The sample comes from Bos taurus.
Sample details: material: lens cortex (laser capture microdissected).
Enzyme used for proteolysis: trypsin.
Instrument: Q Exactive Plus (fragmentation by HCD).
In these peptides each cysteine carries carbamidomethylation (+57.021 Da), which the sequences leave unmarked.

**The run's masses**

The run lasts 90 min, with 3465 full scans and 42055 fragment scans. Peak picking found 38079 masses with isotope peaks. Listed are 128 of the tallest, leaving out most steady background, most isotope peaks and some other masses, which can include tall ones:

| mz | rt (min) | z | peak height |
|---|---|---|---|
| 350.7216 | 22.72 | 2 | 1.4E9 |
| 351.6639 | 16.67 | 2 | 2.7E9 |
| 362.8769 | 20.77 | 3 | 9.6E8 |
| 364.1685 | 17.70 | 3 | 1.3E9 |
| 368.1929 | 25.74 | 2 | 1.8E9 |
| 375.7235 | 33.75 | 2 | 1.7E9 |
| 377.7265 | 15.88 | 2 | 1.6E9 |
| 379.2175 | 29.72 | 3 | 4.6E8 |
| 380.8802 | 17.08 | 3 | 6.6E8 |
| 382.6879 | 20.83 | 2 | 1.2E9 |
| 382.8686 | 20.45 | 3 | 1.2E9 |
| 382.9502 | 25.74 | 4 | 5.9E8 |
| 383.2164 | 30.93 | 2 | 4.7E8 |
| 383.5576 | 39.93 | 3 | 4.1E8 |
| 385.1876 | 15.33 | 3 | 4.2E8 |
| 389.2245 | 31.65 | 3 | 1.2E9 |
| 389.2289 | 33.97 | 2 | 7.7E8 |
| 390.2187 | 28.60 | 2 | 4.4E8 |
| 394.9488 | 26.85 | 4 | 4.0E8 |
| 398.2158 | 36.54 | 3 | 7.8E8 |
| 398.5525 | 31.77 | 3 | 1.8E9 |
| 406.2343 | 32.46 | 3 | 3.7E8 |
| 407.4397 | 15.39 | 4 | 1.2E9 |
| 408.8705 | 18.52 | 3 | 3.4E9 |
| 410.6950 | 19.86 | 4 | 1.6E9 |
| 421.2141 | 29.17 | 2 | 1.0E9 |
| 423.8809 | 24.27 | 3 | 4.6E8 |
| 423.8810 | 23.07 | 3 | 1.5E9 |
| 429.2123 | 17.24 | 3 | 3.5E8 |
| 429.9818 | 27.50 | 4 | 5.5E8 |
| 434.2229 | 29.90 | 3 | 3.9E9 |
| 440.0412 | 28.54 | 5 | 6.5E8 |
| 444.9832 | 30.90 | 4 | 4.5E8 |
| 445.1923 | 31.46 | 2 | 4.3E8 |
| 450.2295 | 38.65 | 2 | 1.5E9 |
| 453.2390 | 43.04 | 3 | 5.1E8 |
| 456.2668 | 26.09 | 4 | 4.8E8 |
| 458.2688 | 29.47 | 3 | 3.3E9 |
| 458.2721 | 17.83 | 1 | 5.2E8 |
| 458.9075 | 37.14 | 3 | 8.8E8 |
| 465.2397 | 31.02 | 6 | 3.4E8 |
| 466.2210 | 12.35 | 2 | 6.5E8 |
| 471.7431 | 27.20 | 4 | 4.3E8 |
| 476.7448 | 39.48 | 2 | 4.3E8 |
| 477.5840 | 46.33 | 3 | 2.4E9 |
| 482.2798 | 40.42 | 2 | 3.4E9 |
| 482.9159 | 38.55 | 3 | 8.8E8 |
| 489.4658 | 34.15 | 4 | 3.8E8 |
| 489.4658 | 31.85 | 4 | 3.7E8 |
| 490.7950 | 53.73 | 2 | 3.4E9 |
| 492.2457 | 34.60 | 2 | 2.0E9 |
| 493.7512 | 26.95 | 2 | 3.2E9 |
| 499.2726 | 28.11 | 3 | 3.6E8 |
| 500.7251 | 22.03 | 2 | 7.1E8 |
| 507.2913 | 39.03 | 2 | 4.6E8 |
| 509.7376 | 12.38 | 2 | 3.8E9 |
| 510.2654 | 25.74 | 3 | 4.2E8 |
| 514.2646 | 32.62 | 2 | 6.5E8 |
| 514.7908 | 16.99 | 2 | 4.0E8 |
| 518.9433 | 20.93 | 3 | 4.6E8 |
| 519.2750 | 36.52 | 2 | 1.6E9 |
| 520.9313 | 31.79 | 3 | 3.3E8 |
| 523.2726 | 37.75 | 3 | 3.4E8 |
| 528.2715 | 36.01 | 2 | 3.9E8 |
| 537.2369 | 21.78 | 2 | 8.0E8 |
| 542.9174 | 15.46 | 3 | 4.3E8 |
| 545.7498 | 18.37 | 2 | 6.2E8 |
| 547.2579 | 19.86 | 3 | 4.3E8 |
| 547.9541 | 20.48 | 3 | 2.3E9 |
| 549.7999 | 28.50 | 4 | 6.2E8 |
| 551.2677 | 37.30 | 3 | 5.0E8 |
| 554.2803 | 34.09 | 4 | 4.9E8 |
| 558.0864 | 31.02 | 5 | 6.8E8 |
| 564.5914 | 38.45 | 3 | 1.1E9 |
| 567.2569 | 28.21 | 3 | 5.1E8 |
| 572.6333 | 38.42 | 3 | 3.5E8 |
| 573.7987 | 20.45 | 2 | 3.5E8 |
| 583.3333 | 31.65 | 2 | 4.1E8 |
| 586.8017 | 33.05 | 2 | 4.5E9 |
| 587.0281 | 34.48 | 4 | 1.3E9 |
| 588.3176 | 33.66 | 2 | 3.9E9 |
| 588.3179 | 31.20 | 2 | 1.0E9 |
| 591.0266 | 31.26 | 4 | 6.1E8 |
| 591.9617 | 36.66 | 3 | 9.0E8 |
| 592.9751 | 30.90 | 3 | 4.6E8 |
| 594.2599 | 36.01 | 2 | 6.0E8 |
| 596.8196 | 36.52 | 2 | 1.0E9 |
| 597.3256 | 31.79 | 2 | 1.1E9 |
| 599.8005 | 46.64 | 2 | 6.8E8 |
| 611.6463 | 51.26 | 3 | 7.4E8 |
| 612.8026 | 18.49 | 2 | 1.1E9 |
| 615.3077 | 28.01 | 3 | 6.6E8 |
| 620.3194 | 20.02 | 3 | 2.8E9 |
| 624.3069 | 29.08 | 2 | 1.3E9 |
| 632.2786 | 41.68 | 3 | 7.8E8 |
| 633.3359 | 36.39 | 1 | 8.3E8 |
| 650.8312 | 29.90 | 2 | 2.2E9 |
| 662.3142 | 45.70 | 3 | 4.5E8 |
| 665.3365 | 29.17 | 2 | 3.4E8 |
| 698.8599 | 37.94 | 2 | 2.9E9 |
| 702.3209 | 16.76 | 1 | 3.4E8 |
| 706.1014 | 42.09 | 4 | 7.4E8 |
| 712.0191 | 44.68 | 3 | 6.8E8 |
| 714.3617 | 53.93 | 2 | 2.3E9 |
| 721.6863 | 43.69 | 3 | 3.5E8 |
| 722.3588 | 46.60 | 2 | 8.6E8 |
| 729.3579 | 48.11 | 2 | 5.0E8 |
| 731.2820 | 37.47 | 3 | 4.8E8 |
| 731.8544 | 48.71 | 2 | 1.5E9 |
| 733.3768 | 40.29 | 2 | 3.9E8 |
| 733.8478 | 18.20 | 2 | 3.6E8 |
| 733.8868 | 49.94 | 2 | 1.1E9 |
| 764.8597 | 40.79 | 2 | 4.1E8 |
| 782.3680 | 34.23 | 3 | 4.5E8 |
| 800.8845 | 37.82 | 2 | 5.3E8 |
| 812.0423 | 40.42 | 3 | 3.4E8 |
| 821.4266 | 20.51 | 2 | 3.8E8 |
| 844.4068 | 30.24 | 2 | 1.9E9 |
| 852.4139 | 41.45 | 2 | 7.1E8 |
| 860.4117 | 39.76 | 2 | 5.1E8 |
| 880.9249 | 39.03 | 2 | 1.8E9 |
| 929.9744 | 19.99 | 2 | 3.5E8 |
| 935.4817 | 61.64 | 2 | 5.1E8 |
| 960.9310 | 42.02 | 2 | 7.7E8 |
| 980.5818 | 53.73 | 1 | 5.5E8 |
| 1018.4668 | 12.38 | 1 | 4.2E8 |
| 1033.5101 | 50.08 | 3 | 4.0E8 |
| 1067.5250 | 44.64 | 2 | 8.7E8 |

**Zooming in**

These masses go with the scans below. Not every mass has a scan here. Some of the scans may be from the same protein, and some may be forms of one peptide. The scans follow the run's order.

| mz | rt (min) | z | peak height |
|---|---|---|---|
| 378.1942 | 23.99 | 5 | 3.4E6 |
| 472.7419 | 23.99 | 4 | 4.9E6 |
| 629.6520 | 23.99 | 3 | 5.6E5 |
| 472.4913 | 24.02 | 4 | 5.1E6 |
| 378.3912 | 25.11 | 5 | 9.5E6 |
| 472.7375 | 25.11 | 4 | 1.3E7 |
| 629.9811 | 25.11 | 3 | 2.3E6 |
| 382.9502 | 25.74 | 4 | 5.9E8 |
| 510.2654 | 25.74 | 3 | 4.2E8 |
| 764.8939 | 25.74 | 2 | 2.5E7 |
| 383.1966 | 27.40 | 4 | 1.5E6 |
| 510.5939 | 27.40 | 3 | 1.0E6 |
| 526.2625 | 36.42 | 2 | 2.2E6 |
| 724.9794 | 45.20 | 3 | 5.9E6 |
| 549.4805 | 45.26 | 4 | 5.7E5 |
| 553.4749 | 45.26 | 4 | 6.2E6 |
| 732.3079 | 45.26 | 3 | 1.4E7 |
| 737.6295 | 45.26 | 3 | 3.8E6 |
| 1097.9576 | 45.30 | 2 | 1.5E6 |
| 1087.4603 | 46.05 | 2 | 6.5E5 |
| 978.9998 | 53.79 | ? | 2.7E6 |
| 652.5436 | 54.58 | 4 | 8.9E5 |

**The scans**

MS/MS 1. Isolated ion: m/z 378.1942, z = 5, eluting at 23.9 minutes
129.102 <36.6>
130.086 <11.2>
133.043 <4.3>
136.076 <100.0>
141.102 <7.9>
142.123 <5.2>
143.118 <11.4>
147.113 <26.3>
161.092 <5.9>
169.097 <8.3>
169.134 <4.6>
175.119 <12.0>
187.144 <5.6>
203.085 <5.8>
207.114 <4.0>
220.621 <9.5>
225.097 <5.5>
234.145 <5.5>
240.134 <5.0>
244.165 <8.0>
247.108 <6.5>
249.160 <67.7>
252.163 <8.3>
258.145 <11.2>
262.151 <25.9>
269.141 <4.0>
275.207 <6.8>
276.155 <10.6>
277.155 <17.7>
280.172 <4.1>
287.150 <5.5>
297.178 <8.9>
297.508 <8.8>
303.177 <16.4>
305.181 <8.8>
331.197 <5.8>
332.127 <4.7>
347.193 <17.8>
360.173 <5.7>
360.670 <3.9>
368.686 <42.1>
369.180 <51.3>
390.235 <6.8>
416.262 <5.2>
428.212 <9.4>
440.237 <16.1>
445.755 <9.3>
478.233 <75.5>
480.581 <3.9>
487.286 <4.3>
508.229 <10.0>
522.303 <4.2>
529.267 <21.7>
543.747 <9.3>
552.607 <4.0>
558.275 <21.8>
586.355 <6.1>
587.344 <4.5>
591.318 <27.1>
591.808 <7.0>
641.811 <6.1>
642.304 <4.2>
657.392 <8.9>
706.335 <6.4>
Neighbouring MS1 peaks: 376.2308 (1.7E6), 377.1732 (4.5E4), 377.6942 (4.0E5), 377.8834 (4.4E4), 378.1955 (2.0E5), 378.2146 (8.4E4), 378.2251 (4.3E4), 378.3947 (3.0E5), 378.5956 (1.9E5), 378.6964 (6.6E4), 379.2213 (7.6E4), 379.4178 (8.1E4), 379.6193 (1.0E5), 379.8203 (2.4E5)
Peaks accounted for: {"imm C(cam)": 133.043, "y1": 175.119, "a2": 187.144, "y2": 262.151, "b5^2": 303.177, "y7^2": 428.212, "y8^2": 508.229, "y13^3": 529.267, "y9^2": 543.747, "y14^3": 558.275, "y11^2": 641.811}
First choice: LTSFRPVACANHRDSR, probability 90%
From: Beta-crystallin A4 (CRYBA4, P11842)

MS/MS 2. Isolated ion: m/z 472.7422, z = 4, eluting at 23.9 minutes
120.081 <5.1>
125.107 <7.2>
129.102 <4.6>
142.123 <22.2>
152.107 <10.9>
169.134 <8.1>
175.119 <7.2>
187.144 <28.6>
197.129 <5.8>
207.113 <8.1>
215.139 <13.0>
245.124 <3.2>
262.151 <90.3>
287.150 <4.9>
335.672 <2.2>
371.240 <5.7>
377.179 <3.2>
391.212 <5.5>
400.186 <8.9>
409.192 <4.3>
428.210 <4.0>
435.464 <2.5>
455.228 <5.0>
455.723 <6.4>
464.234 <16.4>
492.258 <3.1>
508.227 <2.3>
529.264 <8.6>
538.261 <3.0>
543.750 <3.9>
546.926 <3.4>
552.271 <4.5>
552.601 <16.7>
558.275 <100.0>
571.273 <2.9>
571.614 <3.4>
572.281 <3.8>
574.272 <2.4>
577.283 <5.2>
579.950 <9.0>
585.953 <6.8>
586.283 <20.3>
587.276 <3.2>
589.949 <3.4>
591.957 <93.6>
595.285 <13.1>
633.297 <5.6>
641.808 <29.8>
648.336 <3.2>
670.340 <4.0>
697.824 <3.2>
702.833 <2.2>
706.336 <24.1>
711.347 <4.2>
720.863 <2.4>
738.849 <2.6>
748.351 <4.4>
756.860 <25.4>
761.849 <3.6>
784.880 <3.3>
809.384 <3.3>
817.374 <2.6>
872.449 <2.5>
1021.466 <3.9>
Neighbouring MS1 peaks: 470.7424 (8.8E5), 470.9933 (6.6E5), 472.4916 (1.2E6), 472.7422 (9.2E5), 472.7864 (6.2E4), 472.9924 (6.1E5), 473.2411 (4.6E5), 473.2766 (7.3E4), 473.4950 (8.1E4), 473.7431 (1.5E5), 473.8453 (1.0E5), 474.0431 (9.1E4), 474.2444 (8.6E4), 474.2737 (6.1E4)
Peaks accounted for: {"imm F": 120.081, "y1": 175.119, "a2": 187.144, "b2-H2O": 197.129, "b2": 215.139, "y2-NH3": 245.124, "y2": 262.151, "y5^2": 335.672, "y3": 377.179, "int(SFR)": 391.212, "int(HRD)": 409.192, "y7^2": 428.210, "int(TSFR)": 492.258, "y8^2": 508.227, "y13^3": 529.264, "y9^2": 543.750, "y14^3": 558.275, "b15^3": 571.614, "y15^3": 591.957, "y11-NH3^2": 633.297, "y11^2": 641.808, "y5": 670.340, "y12-NH3^2": 711.347, "y13-NH3^2": 784.880}
First choice: LTSFRPVACANHRDSR isolated at M+1, probability 99%
From: Beta-crystallin A4 (CRYBA4, P11842)

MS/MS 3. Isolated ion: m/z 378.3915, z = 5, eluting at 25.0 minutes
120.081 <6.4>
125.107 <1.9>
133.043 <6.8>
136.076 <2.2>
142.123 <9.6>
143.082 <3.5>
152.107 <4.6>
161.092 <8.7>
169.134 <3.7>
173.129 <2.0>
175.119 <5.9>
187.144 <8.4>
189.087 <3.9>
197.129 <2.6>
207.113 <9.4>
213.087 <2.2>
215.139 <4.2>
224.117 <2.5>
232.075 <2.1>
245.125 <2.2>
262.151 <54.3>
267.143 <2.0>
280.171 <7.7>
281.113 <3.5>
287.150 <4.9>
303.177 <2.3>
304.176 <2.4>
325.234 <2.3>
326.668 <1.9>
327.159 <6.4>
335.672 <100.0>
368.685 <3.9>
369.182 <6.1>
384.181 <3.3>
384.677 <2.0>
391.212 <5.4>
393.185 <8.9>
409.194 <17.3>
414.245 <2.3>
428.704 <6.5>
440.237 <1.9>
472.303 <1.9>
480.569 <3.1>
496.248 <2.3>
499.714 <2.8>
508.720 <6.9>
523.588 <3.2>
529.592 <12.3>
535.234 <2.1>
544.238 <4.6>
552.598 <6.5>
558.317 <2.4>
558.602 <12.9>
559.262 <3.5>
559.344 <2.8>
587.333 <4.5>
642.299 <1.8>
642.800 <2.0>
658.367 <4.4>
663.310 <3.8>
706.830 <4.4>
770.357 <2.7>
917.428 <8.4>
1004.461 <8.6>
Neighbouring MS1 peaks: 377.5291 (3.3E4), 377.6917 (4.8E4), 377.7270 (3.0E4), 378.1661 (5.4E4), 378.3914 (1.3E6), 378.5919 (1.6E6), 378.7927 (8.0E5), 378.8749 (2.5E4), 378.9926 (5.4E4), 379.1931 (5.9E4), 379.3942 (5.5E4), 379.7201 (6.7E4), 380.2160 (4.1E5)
Compared with scan 1, this peptide measures about 0.99 Da heavier. Recurring here: that scan's b5^2, y1 and y2. Shifted by that mass, divided by the ion's charge: scan 1's y7^2 to 428.704, y8^2 to 508.720, y9^2 to 544.238, y11^2 to 642.299, y13^3 to 529.592.
Peaks accounted for: {"imm F": 120.081, "imm C(cam)": 133.043, "int(TS-CO)": 161.092, "y1": 175.119, "a2": 187.144, "int(TS)": 189.087, "b2-H2O": 197.129, "b2": 215.139, "y5^3": 224.117, "int(AC)": 232.075, "y2-NH3": 245.125, "y2": 262.151, "y4^2": 267.143, "b5^2": 303.177, "int(FR)": 304.176, "y5-H2O^2": 326.668, "y5-NH3^2": 327.159, "y5^2": 335.672, "y6-H2O^2": 384.181, "y6-NH3^2": 384.677, "int(SFR)": 391.212, "y6^2": 393.185, "int(N[+0.9840]HR)": 409.194, "y7^2": 428.704, "y12^3": 480.569, "y8-H2O^2": 499.714, "y8^2": 508.720, "y13^3": 529.592, "y9-H2O^2": 535.234, "y9^2": 544.238, "y14^3": 558.602, "b5-H2O": 587.333, "y11^2": 642.299, "y11^2 isotope": 642.800}
First choice: LTSFRPVACAN[+0.9840]HRDSR, probability 99%
From: Beta-crystallin A4 (CRYBA4, P11842)

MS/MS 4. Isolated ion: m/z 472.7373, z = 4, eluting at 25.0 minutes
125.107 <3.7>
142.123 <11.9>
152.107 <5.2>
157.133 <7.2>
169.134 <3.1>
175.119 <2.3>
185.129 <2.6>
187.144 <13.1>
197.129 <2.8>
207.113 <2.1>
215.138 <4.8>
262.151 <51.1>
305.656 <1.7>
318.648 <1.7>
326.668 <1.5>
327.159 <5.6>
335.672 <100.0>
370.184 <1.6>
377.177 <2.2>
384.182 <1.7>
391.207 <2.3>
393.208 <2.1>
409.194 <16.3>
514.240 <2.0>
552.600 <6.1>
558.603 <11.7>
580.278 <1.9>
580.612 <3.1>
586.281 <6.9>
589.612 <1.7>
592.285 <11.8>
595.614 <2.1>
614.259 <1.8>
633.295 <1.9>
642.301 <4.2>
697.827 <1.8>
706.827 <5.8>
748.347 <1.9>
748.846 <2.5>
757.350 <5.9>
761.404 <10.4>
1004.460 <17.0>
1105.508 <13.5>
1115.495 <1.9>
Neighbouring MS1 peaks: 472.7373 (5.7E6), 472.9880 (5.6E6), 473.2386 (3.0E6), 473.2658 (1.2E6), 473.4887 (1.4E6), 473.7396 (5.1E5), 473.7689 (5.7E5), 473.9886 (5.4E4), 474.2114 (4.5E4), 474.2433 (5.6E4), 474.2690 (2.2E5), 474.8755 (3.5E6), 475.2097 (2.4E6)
The same neutral mass as scan 3, at another charge and at about the same time. Shared peaks include that scan's b2, y1, y2, y5^2, y11^2 and y14^3.
Peaks accounted for: {"y1": 175.119, "a2": 187.144, "b2-H2O": 197.129, "b2": 215.138, "y2": 262.151, "y5-H2O^2": 326.668, "y5-NH3^2": 327.159, "y5^2": 335.672, "y3": 377.177, "y6-H2O^2": 384.182, "int(SFR)": 391.207, "int(N[+0.9840]HR)": 409.194, "y14^3": 558.603, "y15^3": 592.285, "int(PVACAN[+0.9840])": 614.259, "y11-H2O^2": 633.295, "y11^2": 642.301}
First choice: LTSFRPVACAN[+0.9840]HRDSR, probability 90%
From: Beta-crystallin A4 (CRYBA4, P11842)

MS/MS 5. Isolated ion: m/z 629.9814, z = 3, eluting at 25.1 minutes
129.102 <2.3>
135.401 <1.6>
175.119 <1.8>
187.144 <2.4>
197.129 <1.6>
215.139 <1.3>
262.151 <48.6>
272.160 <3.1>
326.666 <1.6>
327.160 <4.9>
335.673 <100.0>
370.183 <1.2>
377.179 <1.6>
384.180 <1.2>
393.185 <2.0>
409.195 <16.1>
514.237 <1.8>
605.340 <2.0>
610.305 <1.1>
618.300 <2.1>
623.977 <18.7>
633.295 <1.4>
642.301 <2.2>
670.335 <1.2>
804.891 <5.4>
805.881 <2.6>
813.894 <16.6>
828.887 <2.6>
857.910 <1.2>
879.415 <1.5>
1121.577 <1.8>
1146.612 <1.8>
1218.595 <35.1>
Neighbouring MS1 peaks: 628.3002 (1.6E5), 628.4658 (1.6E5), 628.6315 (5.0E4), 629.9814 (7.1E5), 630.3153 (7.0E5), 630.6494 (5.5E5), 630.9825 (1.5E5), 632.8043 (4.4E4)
The same neutral mass as scan 3, in a different charge state and at about the same time. The peaks in common include scan 3's b2, y1, y2, y5^2, y6^2 and y11^2.
Peaks accounted for: {"y1": 175.119, "a2": 187.144, "b2-H2O": 197.129, "b2": 215.139, "y2": 262.151, "y5-H2O^2": 326.666, "y5-NH3^2": 327.160, "y5^2": 335.673, "y3": 377.179, "y6-H2O^2": 384.180, "y6^2": 393.185, "int(N[+0.9840]HR)": 409.195, "b5": 605.340, "prec-H2O^3": 623.977, "y11-H2O^2": 633.295, "y11^2": 642.301, "y5": 670.335, "b14-H2O^2": 804.891, "b14^2": 813.894, "y14-NH3^2": 828.887, "y15-NH3^2": 879.415, "b11": 1218.595}
First choice: LTSFRPVACAN[+0.9840]HRDSR, probability 90%
From: Beta-crystallin A4 (CRYBA4, P11842)

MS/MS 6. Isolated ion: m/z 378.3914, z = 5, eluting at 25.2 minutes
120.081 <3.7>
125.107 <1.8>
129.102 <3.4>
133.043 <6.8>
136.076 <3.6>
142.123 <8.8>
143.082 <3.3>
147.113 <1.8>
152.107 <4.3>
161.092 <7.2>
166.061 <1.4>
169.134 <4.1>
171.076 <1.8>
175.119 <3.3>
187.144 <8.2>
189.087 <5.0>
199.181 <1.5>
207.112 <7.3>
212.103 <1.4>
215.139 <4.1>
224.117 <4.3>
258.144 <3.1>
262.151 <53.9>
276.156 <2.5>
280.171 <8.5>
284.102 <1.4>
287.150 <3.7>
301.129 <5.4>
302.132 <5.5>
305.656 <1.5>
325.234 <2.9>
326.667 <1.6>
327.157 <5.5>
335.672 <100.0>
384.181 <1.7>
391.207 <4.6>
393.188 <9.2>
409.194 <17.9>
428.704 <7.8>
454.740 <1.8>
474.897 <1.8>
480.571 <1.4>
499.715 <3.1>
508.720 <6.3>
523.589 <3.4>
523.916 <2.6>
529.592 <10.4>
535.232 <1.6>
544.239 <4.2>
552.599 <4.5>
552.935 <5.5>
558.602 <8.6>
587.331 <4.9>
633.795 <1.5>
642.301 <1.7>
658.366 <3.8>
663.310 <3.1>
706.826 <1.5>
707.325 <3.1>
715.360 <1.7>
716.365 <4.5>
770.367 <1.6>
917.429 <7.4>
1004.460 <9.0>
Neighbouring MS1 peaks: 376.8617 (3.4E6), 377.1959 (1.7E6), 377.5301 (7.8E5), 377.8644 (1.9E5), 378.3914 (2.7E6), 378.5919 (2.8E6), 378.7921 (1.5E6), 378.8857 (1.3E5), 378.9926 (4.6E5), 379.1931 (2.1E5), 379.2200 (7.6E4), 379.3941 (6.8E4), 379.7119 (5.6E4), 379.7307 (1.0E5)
Same precursor as scan 3 and at about the same time. Shared peaks include that scan's y6^2, y7^2, y8^2, y9^2, y11^2, y12^3, y13^3 and y14^3.
Peaks accounted for: {"imm F": 120.081, "imm C(cam)": 133.043, "int(TS-CO)": 161.092, "int(TS-H2O)": 171.076, "y1": 175.119, "a2": 187.144, "int(TS)": 189.087, "b2": 215.139, "y5^3": 224.117, "y2": 262.151, "y5-H2O^2": 326.667, "y5-NH3^2": 327.157, "y5^2": 335.672, "y6-H2O^2": 384.181, "int(SFR)": 391.207, "y6^2": 393.188, "int(N[+0.9840]HR)": 409.194, "y7^2": 428.704, "y12^3": 480.571, "y8-H2O^2": 499.715, "y8^2": 508.720, "y13^3": 529.592, "y9-H2O^2": 535.232, "y9^2": 544.239, "y14^3": 558.602, "b5-H2O": 587.331, "y11^2": 642.301}
First choice: LTSFRPVACAN[+0.9840]HRDSR, probability 99%
From: Beta-crystallin A4 (CRYBA4, P11842)

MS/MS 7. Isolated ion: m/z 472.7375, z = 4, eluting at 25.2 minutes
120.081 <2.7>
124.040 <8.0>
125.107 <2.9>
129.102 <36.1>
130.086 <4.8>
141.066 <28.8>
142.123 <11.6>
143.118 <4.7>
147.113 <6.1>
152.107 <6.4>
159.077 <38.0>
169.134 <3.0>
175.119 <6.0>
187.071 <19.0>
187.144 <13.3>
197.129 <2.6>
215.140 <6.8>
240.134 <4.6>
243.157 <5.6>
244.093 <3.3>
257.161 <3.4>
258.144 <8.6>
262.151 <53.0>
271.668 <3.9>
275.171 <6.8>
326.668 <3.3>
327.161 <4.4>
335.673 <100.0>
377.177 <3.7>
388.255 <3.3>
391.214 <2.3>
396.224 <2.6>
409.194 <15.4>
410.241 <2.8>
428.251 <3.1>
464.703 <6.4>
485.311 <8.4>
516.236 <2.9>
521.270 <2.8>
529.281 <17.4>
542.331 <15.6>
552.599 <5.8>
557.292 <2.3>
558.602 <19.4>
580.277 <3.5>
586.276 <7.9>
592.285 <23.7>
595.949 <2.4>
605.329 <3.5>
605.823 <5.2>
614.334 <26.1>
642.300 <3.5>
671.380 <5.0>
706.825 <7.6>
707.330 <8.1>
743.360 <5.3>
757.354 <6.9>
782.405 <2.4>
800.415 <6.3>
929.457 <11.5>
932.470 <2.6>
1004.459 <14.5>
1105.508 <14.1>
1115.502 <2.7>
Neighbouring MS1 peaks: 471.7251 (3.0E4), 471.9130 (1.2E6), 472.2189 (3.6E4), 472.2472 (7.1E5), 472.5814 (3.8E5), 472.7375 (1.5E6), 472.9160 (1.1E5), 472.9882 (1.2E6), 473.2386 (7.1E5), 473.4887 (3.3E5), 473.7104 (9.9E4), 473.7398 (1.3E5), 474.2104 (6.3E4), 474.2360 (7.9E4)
The same neutral mass as scan 3, in a different charge state and at about the same time. Shared peaks include that scan's b2, y1, y2, y5^2, y11^2 and y14^3.
Peaks accounted for: {"imm F": 120.081, "y1": 175.119, "a2": 187.144, "b2-H2O": 197.129, "b2": 215.140, "y2": 262.151, "y5-H2O^2": 326.668, "y5-NH3^2": 327.161, "y5^2": 335.673, "y3": 377.177, "int(N[+0.9840]HR)": 409.194, "y14^3": 558.602, "y15^3": 592.285, "y11^2": 642.300}
First choice: LTSFRPVACAN[+0.9840]HRDSR, probability 85%
From: Beta-crystallin A4 (CRYBA4, P11842)

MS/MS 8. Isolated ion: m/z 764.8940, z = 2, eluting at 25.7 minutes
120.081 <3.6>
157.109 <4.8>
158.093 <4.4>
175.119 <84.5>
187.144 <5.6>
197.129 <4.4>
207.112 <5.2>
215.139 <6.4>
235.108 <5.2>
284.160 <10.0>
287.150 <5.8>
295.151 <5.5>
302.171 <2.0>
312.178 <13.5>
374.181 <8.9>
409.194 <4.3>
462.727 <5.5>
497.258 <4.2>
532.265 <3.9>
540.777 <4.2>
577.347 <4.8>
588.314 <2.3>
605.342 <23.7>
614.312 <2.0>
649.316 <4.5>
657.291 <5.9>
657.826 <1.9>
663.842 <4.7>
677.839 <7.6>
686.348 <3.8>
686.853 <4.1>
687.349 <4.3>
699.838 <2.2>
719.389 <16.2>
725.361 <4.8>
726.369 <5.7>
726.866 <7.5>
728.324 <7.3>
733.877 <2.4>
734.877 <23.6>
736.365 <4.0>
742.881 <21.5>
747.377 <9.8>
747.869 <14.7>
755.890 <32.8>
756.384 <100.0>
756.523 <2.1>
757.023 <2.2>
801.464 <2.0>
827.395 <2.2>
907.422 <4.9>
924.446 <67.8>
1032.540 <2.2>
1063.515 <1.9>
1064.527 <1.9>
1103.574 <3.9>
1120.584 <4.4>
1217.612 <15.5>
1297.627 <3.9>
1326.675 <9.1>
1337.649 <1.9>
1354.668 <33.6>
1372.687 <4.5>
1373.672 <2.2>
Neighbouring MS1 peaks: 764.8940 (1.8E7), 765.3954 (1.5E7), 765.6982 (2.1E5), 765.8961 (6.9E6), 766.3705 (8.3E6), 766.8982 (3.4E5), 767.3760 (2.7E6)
Against scan 4, this peptide measures about 359.15 Da lighter. Recurring here: that scan's b2 and y1. Moved by the same mass, divided by the ion's charge: scan 4's y11^2 to 462.727 (y8^2 here).
Peaks accounted for: {"imm F": 120.081, "y1-H2O": 157.109, "y1-NH3": 158.093, "y1": 175.119, "a2": 187.144, "b2-H2O": 197.129, "int(SF-CO)": 207.112, "b2": 215.139, "int(SF)": 235.108, "b3-H2O": 284.160, "y2-NH3": 295.151, "b3": 302.171, "y2": 312.178, "y3-NH3": 409.194, "y8^2": 462.727, "y4": 497.258, "y9-NH3^2": 532.265, "y9^2": 540.777, "a5": 577.347, "b5-NH3": 588.314, "b5": 605.342, "y10^2": 614.312, "y11-NH3^2": 649.316, "y5": 657.291, "y11^2": 657.826, "b12^2": 677.839, "y12-NH3^2": 699.838, "y6": 728.324, "prec-H2O^2": 755.890, "prec-NH3^2": 756.384, "b7": 801.464, "y7": 827.395, "y8-NH3": 907.422, "y8": 924.446, "y9-NH3": 1063.515, "y9-NH3 isotope": 1064.527, "b10": 1103.574, "b11": 1217.612, "y11-NH3": 1297.627, "a12": 1326.675, "b12-NH3": 1337.649, "b12": 1354.668}
First choice: LTSFRPVACANHR, probability 99%
From: Beta-crystallin A4 (CRYBA4, P11842)

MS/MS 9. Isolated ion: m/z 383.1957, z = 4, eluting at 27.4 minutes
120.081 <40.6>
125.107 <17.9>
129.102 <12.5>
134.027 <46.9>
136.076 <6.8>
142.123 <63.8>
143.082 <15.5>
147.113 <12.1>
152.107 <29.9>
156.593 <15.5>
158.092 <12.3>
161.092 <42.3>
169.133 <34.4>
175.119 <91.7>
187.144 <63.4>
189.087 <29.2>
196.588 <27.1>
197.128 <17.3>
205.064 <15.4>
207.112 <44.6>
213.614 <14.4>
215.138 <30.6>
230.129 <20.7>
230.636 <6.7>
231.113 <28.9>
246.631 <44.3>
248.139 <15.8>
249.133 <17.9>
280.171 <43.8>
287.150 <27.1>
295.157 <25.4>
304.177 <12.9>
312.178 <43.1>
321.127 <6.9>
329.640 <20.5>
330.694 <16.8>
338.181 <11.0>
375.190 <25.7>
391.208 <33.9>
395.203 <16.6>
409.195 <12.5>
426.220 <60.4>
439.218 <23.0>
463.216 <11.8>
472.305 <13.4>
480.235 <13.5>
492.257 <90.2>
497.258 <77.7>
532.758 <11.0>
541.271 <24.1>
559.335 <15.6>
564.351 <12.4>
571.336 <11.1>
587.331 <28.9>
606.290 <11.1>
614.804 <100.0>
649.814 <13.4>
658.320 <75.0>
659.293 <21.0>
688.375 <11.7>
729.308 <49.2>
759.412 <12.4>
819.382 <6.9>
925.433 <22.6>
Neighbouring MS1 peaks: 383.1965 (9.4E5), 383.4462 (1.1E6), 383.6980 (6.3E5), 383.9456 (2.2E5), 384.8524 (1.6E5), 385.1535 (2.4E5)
Peaks accounted for: no ion series assigned
First choice: unknown

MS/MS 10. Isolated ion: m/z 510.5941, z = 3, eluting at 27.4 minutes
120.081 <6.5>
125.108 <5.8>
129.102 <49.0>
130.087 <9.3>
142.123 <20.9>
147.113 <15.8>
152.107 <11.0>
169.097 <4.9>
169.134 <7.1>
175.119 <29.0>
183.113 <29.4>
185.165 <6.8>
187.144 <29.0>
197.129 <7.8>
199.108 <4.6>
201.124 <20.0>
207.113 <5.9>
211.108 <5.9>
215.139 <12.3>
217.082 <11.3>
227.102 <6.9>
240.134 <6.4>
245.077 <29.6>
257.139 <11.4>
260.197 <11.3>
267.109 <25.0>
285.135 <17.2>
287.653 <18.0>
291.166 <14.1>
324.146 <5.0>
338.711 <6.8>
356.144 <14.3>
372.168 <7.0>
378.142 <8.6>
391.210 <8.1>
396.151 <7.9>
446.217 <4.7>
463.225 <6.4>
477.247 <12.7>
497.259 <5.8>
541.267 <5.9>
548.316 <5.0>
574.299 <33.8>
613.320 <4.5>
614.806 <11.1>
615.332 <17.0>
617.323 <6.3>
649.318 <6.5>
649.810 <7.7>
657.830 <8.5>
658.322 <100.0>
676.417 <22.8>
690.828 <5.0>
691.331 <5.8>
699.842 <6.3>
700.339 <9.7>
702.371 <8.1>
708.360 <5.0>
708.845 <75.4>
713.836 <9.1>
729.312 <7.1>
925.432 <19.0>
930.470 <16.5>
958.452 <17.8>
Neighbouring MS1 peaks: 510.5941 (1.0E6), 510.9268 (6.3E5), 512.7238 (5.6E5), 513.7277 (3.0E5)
Peaks accounted for: {"imm F": 120.081, "y1": 175.119, "a2": 187.144, "b2-H2O": 197.129, "b2": 215.139, "int(SFR)": 391.210, "y8^2": 463.225, "y9^2": 541.267, "y10^2": 614.806, "y11-H2O^2": 649.318, "y11-NH3^2": 649.810, "y11^2": 658.322, "y12-H2O^2": 699.842, "y12-NH3^2": 700.339, "y12^2": 708.845, "y6": 729.312, "y8": 925.432}
First choice: LTSFRPVACAN[+0.9840]HR, probability 30%
From: Beta-crystallin A4 (CRYBA4, P11842), if the peptide is right

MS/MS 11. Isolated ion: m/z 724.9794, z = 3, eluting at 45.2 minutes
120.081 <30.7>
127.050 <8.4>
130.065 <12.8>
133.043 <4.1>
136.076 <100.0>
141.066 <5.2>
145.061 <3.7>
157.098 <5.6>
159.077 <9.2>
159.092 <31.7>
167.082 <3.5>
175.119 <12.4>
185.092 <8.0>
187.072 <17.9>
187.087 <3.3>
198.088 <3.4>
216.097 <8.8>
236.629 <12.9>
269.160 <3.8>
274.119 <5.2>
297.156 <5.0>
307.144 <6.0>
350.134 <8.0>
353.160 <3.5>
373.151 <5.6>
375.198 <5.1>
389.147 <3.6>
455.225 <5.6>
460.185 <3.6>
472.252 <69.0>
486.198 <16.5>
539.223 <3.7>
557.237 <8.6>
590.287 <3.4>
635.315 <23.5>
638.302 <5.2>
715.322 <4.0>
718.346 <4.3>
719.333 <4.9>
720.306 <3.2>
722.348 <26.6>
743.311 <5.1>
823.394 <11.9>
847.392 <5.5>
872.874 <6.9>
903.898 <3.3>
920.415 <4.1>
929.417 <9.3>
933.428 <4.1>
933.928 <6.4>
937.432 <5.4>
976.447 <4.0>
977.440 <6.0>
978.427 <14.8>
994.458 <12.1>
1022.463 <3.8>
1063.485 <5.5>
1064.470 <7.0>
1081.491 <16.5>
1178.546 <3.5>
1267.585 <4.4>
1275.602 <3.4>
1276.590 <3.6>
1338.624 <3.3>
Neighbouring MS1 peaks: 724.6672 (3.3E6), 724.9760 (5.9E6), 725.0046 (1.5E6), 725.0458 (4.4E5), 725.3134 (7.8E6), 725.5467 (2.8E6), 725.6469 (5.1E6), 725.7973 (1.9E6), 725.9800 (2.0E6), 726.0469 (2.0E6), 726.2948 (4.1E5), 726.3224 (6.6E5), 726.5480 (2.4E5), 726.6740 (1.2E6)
Peaks accounted for: {"int(SG-H2O)": 127.050, "imm Y": 136.076, "int(SG)": 145.061, "int(PS-CO)": 157.098, "a2": 159.077, "imm W": 159.092, "int(PS-H2O)": 167.082, "y1": 175.119, "int(PS)": 185.092, "b2": 187.072, "int(NT-H2O)": 198.088, "int(NT)": 216.097, "y4^2": 236.629, "int(SW)": 274.119, "b3": 350.134, "y6-NH3^2": 353.160, "int(WDA)": 373.151, "y3": 375.198, "int(SWD)": 389.147, "y4-NH3": 455.225, "int(SWDA)": 460.185, "y4": 472.252, "int(PSWD)": 486.198, "int(PSWDA)": 557.237, "y5": 635.315, "b6": 720.306, "y6": 722.348, "int(PSWDAW)": 743.311, "y7": 823.394, "y16-NH3^2": 903.898, "y8-NH3": 920.415, "y8": 937.432, "y9-H2O": 976.447, "y9-NH3": 977.440, "y9": 994.458, "y10-H2O": 1063.485, "y10-NH3": 1064.470, "y10": 1081.491}
First choice: GEYPSWDAWSGNTSYPAER, probability 99%
From: Beta-crystallin A4 (CRYBA4, P11842)

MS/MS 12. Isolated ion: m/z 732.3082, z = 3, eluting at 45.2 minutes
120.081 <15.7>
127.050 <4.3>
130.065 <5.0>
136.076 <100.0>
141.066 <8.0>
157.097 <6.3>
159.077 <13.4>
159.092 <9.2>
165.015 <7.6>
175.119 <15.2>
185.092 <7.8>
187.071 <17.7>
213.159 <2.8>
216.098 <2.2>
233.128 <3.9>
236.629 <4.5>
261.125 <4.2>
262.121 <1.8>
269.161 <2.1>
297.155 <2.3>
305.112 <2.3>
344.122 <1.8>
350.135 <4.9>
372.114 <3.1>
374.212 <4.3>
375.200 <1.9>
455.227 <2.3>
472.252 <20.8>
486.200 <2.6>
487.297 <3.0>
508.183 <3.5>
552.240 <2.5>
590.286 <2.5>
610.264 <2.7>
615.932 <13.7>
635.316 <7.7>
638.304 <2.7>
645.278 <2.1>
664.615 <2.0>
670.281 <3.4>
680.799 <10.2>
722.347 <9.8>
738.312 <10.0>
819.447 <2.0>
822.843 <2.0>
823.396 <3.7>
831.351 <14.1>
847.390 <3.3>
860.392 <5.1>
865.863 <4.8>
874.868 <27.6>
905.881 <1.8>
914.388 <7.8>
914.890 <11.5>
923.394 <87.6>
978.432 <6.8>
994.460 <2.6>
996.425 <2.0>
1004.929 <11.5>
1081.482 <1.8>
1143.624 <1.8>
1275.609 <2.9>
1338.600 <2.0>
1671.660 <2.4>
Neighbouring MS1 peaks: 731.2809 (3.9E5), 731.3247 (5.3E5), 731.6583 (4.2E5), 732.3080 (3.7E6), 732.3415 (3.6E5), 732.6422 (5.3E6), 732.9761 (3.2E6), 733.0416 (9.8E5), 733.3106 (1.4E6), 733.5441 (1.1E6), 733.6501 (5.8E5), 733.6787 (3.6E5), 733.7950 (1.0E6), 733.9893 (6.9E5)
Compared with scan 11, this peptide measures about 21.99 Da heavier. The peaks in common include scan 11's y3, y4, y4^2, y5, y6, y7, y9 and y10.
Peaks accounted for: {"imm Y": 136.076, "int(PS-CO)": 157.097, "a2": 159.077, "imm W": 159.092, "y1": 175.119, "int(PS)": 185.092, "b2": 187.071, "int(NT)": 216.098, "int(YP-CO)": 233.128, "y4^2": 236.629, "int(YP)": 261.125, "b3": 350.135, "y3": 375.200, "y4-NH3": 455.227, "y4": 472.252, "int(PSWD[+21.9819])": 508.183, "y16^3": 615.932, "y5": 635.316, "y6": 722.347, "y13^2": 738.312, "y14-NH3^2": 822.843, "y7": 823.396, "y14^2": 831.351, "y15-H2O^2": 865.863, "y15^2": 874.868, "y16-H2O^2": 914.388, "y16-NH3^2": 914.890, "y16^2": 923.394, "y9": 994.460, "y17^2": 1004.929, "y10": 1081.482, "y12": 1338.600}
First choice: GEYPSWDAWSGNTSYPAER, carrying a sodium ion in place of a proton (+21.982 Da) at an undetermined site, probability 90%
From: Beta-crystallin A4 (CRYBA4, P11842)

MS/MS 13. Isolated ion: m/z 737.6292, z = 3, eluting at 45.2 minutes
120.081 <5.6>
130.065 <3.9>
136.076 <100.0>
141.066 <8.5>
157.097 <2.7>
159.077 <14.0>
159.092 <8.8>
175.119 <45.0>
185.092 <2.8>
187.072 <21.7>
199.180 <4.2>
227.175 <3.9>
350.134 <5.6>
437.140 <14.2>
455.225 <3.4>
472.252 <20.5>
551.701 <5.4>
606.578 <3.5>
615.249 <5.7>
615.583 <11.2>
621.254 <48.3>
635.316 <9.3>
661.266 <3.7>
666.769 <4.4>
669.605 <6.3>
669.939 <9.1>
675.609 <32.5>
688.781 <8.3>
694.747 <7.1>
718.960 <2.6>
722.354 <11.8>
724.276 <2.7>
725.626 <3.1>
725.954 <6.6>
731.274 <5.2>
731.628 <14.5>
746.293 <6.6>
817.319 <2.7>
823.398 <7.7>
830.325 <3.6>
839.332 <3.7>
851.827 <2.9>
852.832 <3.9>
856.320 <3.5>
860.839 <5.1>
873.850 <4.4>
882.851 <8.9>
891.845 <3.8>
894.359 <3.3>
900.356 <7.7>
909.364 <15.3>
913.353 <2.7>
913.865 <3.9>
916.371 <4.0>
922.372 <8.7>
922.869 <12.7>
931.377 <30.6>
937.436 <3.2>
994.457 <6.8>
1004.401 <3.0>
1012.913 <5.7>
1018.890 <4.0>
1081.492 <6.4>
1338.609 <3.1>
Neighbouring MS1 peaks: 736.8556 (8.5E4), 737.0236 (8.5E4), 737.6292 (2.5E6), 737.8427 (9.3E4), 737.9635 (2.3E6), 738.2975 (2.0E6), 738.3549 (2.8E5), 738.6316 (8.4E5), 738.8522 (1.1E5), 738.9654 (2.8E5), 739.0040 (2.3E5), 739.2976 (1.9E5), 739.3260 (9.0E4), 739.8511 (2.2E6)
Against scan 11, the neutral mass is about 37.95 Da heavier. Shared peaks include that scan's y1, y4, y5, y6, y7, y8, y9 and y10.
Peaks accounted for: {"imm Y": 136.076, "int(PS-CO)": 157.097, "a2": 159.077, "imm W": 159.092, "y1": 175.119, "int(PS)": 185.092, "b2": 187.072, "b3": 350.134, "y4-NH3": 455.225, "y4": 472.252, "y16^3": 621.254, "y5": 635.316, "y17^3": 675.609, "y6": 722.354, "prec-H2O^3": 731.628, "y13^2": 746.293, "y7": 823.398, "y14-H2O^2": 830.325, "y14^2": 839.332, "y15-H2O^2": 873.850, "y15^2": 882.851, "y16-H2O^2": 922.372, "y16-NH3^2": 922.869, "y16^2": 931.377, "y8": 937.436, "y9": 994.457, "y17-NH3^2": 1004.401, "y17^2": 1012.913, "y10": 1081.492, "y12": 1338.609}
First choice: GEYPSWDAWSGNTSYPAER plus a calcium ion in place of two protons (+37.947 Da), site not determined, probability 90%
From: Beta-crystallin A4 (CRYBA4, P11842)

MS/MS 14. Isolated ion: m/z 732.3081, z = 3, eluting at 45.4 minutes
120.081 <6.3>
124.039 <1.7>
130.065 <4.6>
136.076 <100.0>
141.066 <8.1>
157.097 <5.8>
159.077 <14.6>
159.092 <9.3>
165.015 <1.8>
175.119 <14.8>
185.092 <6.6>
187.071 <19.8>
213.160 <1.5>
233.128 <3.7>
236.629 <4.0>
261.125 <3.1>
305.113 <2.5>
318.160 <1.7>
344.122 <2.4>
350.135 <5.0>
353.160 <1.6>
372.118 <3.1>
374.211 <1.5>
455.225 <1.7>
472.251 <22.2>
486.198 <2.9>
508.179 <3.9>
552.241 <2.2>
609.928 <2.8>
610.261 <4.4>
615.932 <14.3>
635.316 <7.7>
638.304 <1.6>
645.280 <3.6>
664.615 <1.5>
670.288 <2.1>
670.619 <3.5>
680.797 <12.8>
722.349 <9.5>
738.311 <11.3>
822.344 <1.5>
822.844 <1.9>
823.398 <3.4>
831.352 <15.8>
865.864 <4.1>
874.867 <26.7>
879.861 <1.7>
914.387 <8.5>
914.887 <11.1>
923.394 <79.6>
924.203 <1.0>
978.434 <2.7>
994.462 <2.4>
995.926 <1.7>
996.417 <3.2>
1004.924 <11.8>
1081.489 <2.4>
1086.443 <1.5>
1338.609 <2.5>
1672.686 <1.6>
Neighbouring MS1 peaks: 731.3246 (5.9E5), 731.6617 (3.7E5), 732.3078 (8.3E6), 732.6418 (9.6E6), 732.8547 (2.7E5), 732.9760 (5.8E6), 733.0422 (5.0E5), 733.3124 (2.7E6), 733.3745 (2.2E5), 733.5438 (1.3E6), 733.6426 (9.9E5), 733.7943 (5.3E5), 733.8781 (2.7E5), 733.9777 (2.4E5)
The same precursor as scan 12 and at about the same time. Shared peaks include that scan's y10, y12, y13^2, y14^2, y15^2, y16^2, y16^3 and y17^2.
Peaks accounted for: {"imm Y": 136.076, "int(PS-CO)": 157.097, "a2": 159.077, "imm W": 159.092, "y1": 175.119, "int(PS)": 185.092, "b2": 187.071, "int(YP-CO)": 233.128, "y4^2": 236.629, "int(YP)": 261.125, "y5^2": 318.160, "b3": 350.135, "y6-NH3^2": 353.160, "y4-NH3": 455.225, "y4": 472.251, "int(PSWD[+21.9819])": 508.179, "y16^3": 615.932, "y5": 635.316, "y17^3": 670.288, "y17^3 isotope": 670.619, "y6": 722.349, "y13^2": 738.311, "y14-H2O^2": 822.344, "y14-NH3^2": 822.844, "y7": 823.398, "y14^2": 831.352, "y15-H2O^2": 865.864, "y15^2": 874.867, "y16-H2O^2": 914.387, "y16-NH3^2": 914.887, "y16^2": 923.394, "y9": 994.462, "y17-H2O^2": 995.926, "y17-NH3^2": 996.417, "y17^2": 1004.924, "y10": 1081.489, "y12": 1338.609}
First choice: GEYPSWDAWSGNTSYPAER + a sodium ion in place of a proton (+21.982 Da) (site open), probability 90%
From: Beta-crystallin A4 (CRYBA4, P11842)

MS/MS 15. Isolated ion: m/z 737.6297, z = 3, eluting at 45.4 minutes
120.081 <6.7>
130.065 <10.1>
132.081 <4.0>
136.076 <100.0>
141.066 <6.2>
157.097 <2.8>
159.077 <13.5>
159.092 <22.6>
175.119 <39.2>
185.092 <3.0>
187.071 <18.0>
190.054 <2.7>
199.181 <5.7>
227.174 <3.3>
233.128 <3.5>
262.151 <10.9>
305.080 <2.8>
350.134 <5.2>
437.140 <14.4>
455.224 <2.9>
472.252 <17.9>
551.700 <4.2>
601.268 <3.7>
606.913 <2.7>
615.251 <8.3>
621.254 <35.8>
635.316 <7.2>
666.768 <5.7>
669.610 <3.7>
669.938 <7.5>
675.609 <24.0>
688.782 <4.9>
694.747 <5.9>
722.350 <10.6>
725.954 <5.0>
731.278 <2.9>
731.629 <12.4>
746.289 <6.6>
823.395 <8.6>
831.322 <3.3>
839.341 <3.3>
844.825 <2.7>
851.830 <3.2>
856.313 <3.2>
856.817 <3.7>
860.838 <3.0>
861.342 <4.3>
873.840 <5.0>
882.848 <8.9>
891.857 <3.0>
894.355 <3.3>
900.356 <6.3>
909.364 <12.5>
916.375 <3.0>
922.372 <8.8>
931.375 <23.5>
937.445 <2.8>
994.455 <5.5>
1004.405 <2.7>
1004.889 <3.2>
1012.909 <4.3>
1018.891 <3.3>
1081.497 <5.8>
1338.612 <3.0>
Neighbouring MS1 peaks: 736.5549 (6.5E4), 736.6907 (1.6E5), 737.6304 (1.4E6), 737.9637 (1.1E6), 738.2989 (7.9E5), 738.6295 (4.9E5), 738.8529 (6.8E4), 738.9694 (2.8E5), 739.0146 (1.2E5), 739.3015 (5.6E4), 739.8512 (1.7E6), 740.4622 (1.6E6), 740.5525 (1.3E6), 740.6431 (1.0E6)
The same precursor as scan 13 and at about the same time. Shared peaks include scan 13's y12, y13^2, y14^2, y15^2, y16^2, y16^3, y17^2 and y17^3.
Peaks accounted for: {"imm Y": 136.076, "int(PS-CO)": 157.097, "a2": 159.077, "imm W": 159.092, "y1": 175.119, "int(PS)": 185.092, "b2": 187.071, "b3": 350.134, "y4-NH3": 455.224, "y4": 472.252, "y16^3": 621.254, "y5": 635.316, "y17^3": 675.609, "y6": 722.350, "prec-H2O^3": 731.629, "y13^2": 746.289, "y7": 823.395, "y14^2": 839.341, "y15-H2O^2": 873.840, "y15^2": 882.848, "y16-H2O^2": 922.372, "y16^2": 931.375, "y8": 937.445, "y9": 994.455, "y17-NH3^2": 1004.405, "y17^2": 1012.909, "y10": 1081.497, "y12": 1338.612}
First choice: GEYPSWDAWSGNTSYPAER with a calcium ion in place of two protons (+37.947 Da); the site is not settled, probability 90%
From: Beta-crystallin A4 (CRYBA4, P11842)

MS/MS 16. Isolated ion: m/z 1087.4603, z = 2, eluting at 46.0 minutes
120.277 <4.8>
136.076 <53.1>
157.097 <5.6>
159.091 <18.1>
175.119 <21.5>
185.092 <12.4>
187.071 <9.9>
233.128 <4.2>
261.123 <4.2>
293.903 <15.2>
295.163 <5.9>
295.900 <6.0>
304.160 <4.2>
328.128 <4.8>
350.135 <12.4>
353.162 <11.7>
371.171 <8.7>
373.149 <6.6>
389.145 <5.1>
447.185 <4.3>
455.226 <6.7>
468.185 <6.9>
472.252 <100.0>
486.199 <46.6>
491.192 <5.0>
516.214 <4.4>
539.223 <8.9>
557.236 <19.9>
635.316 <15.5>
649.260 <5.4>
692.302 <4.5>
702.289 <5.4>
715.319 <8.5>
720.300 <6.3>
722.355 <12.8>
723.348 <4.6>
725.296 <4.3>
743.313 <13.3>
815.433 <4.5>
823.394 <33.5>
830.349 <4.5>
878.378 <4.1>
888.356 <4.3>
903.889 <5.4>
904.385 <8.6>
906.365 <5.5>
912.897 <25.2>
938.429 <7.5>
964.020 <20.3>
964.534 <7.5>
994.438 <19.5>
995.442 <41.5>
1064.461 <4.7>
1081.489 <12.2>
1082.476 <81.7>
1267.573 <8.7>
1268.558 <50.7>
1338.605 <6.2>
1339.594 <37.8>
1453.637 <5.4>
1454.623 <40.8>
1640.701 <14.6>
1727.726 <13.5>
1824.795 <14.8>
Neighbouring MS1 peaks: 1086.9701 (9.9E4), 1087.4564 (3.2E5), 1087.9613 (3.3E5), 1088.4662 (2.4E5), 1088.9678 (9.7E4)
Compared with scan 11, the neutral mass is about 0.99 Da heavier. Recurring here: scan 11's b2, b3, b6, y1, y4, y5, y6 and y7. Shifted by that mass: scan 11's y8 to 938.429, y9 to 995.442, y10 to 1082.476.
Peaks accounted for: {"imm Y": 136.076, "int(PS-CO)": 157.097, "imm W": 159.091, "y1": 175.119, "int(PS)": 185.092, "b2": 187.071, "int(YP-CO)": 233.128, "int(YP)": 261.123, "y2": 304.160, "b3": 350.135, "int(PSW-H2O)": 353.162, "int(PSW)": 371.171, "int(WDA)": 373.149, "int(SWD)": 389.145, "b4": 447.185, "y4-NH3": 455.226, "y4": 472.252, "int(PSWD)": 486.199, "b5-H2O": 516.214, "int(PSWDA)": 557.236, "y5": 635.316, "a6": 692.302, "b6-H2O": 702.289, "b6": 720.300, "y6": 722.355, "int(PSWDAW)": 743.313, "y7": 823.394, "b8-H2O": 888.356, "y16-H2O^2": 903.889, "y16-NH3^2": 904.385, "b8": 906.365, "y16^2": 912.897, "y8": 938.429, "y17^2": 994.438, "y9": 995.442, "y10-H2O": 1064.461, "y10": 1082.476, "y11": 1268.558, "y12": 1339.594, "y13": 1454.623, "y14": 1640.701, "y15": 1727.726, "y16": 1824.795}
First choice: GEYPSWDAWSGN[+0.9840]TSYPAER, probability 99%
From: Beta-crystallin A4 (CRYBA4, P11842)

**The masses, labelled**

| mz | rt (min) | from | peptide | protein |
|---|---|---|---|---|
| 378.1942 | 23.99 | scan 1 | LTSFRPVACANHRDSR | CRYBA4 |
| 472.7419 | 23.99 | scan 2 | LTSFRPVACANHRDSR isolated at M+1 | CRYBA4 |
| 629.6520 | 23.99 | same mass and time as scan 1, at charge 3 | LTSFRPVACANHRDSR | CRYBA4 |
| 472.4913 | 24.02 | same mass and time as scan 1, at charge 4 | LTSFRPVACANHRDSR | CRYBA4 |
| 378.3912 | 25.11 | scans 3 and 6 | LTSFRPVACAN[+0.9840]HRDSR | CRYBA4 |
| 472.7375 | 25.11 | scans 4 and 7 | LTSFRPVACAN[+0.9840]HRDSR | CRYBA4 |
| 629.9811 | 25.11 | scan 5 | LTSFRPVACAN[+0.9840]HRDSR | CRYBA4 |
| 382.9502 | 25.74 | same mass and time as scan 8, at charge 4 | LTSFRPVACANHR | CRYBA4 |
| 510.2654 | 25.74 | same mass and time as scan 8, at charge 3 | LTSFRPVACANHR | CRYBA4 |
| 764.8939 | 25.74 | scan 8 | LTSFRPVACANHR | CRYBA4 |
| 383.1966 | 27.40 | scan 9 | not assigned | - |
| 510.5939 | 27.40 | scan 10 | LTSFRPVACAN[+0.9840]HR (only a guess) | CRYBA4, if the peptide is right |
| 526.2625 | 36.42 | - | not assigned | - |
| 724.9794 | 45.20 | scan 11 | GEYPSWDAWSGNTSYPAER | CRYBA4 |
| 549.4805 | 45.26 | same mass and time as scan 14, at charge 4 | GEYPSWDAWSGNTSYPAER with a sodium ion in place of a proton (+21.982 Da); the site is not settled | CRYBA4 |
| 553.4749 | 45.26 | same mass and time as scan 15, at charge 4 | GEYPSWDAWSGNTSYPAER + a calcium ion in place of two protons (+37.947 Da) (site open) | CRYBA4 |
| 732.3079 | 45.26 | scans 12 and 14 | GEYPSWDAWSGNTSYPAER with a sodium ion in place of a proton (+21.982 Da); the site is not settled | CRYBA4 |
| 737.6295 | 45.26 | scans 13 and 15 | GEYPSWDAWSGNTSYPAER plus a calcium ion in place of two protons (+37.947 Da), site not determined | CRYBA4 |
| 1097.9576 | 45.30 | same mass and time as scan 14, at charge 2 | GEYPSWDAWSGNTSYPAER with a sodium ion in place of a proton (+21.982 Da); the site is not settled | CRYBA4 |
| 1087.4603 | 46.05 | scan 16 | GEYPSWDAWSGN[+0.9840]TSYPAER | CRYBA4 |
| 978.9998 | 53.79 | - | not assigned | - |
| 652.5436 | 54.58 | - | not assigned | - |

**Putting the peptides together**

- Scans 1, 2, 3, 4, 5, 6, 7, 8, 11, 12, 13, 14, 15 and 16: 3 peptides of Beta-crystallin A4 (CRYBA4, P11842). These scans cover residues 86-120 of its 210 residues. Scan 10 may belong here too.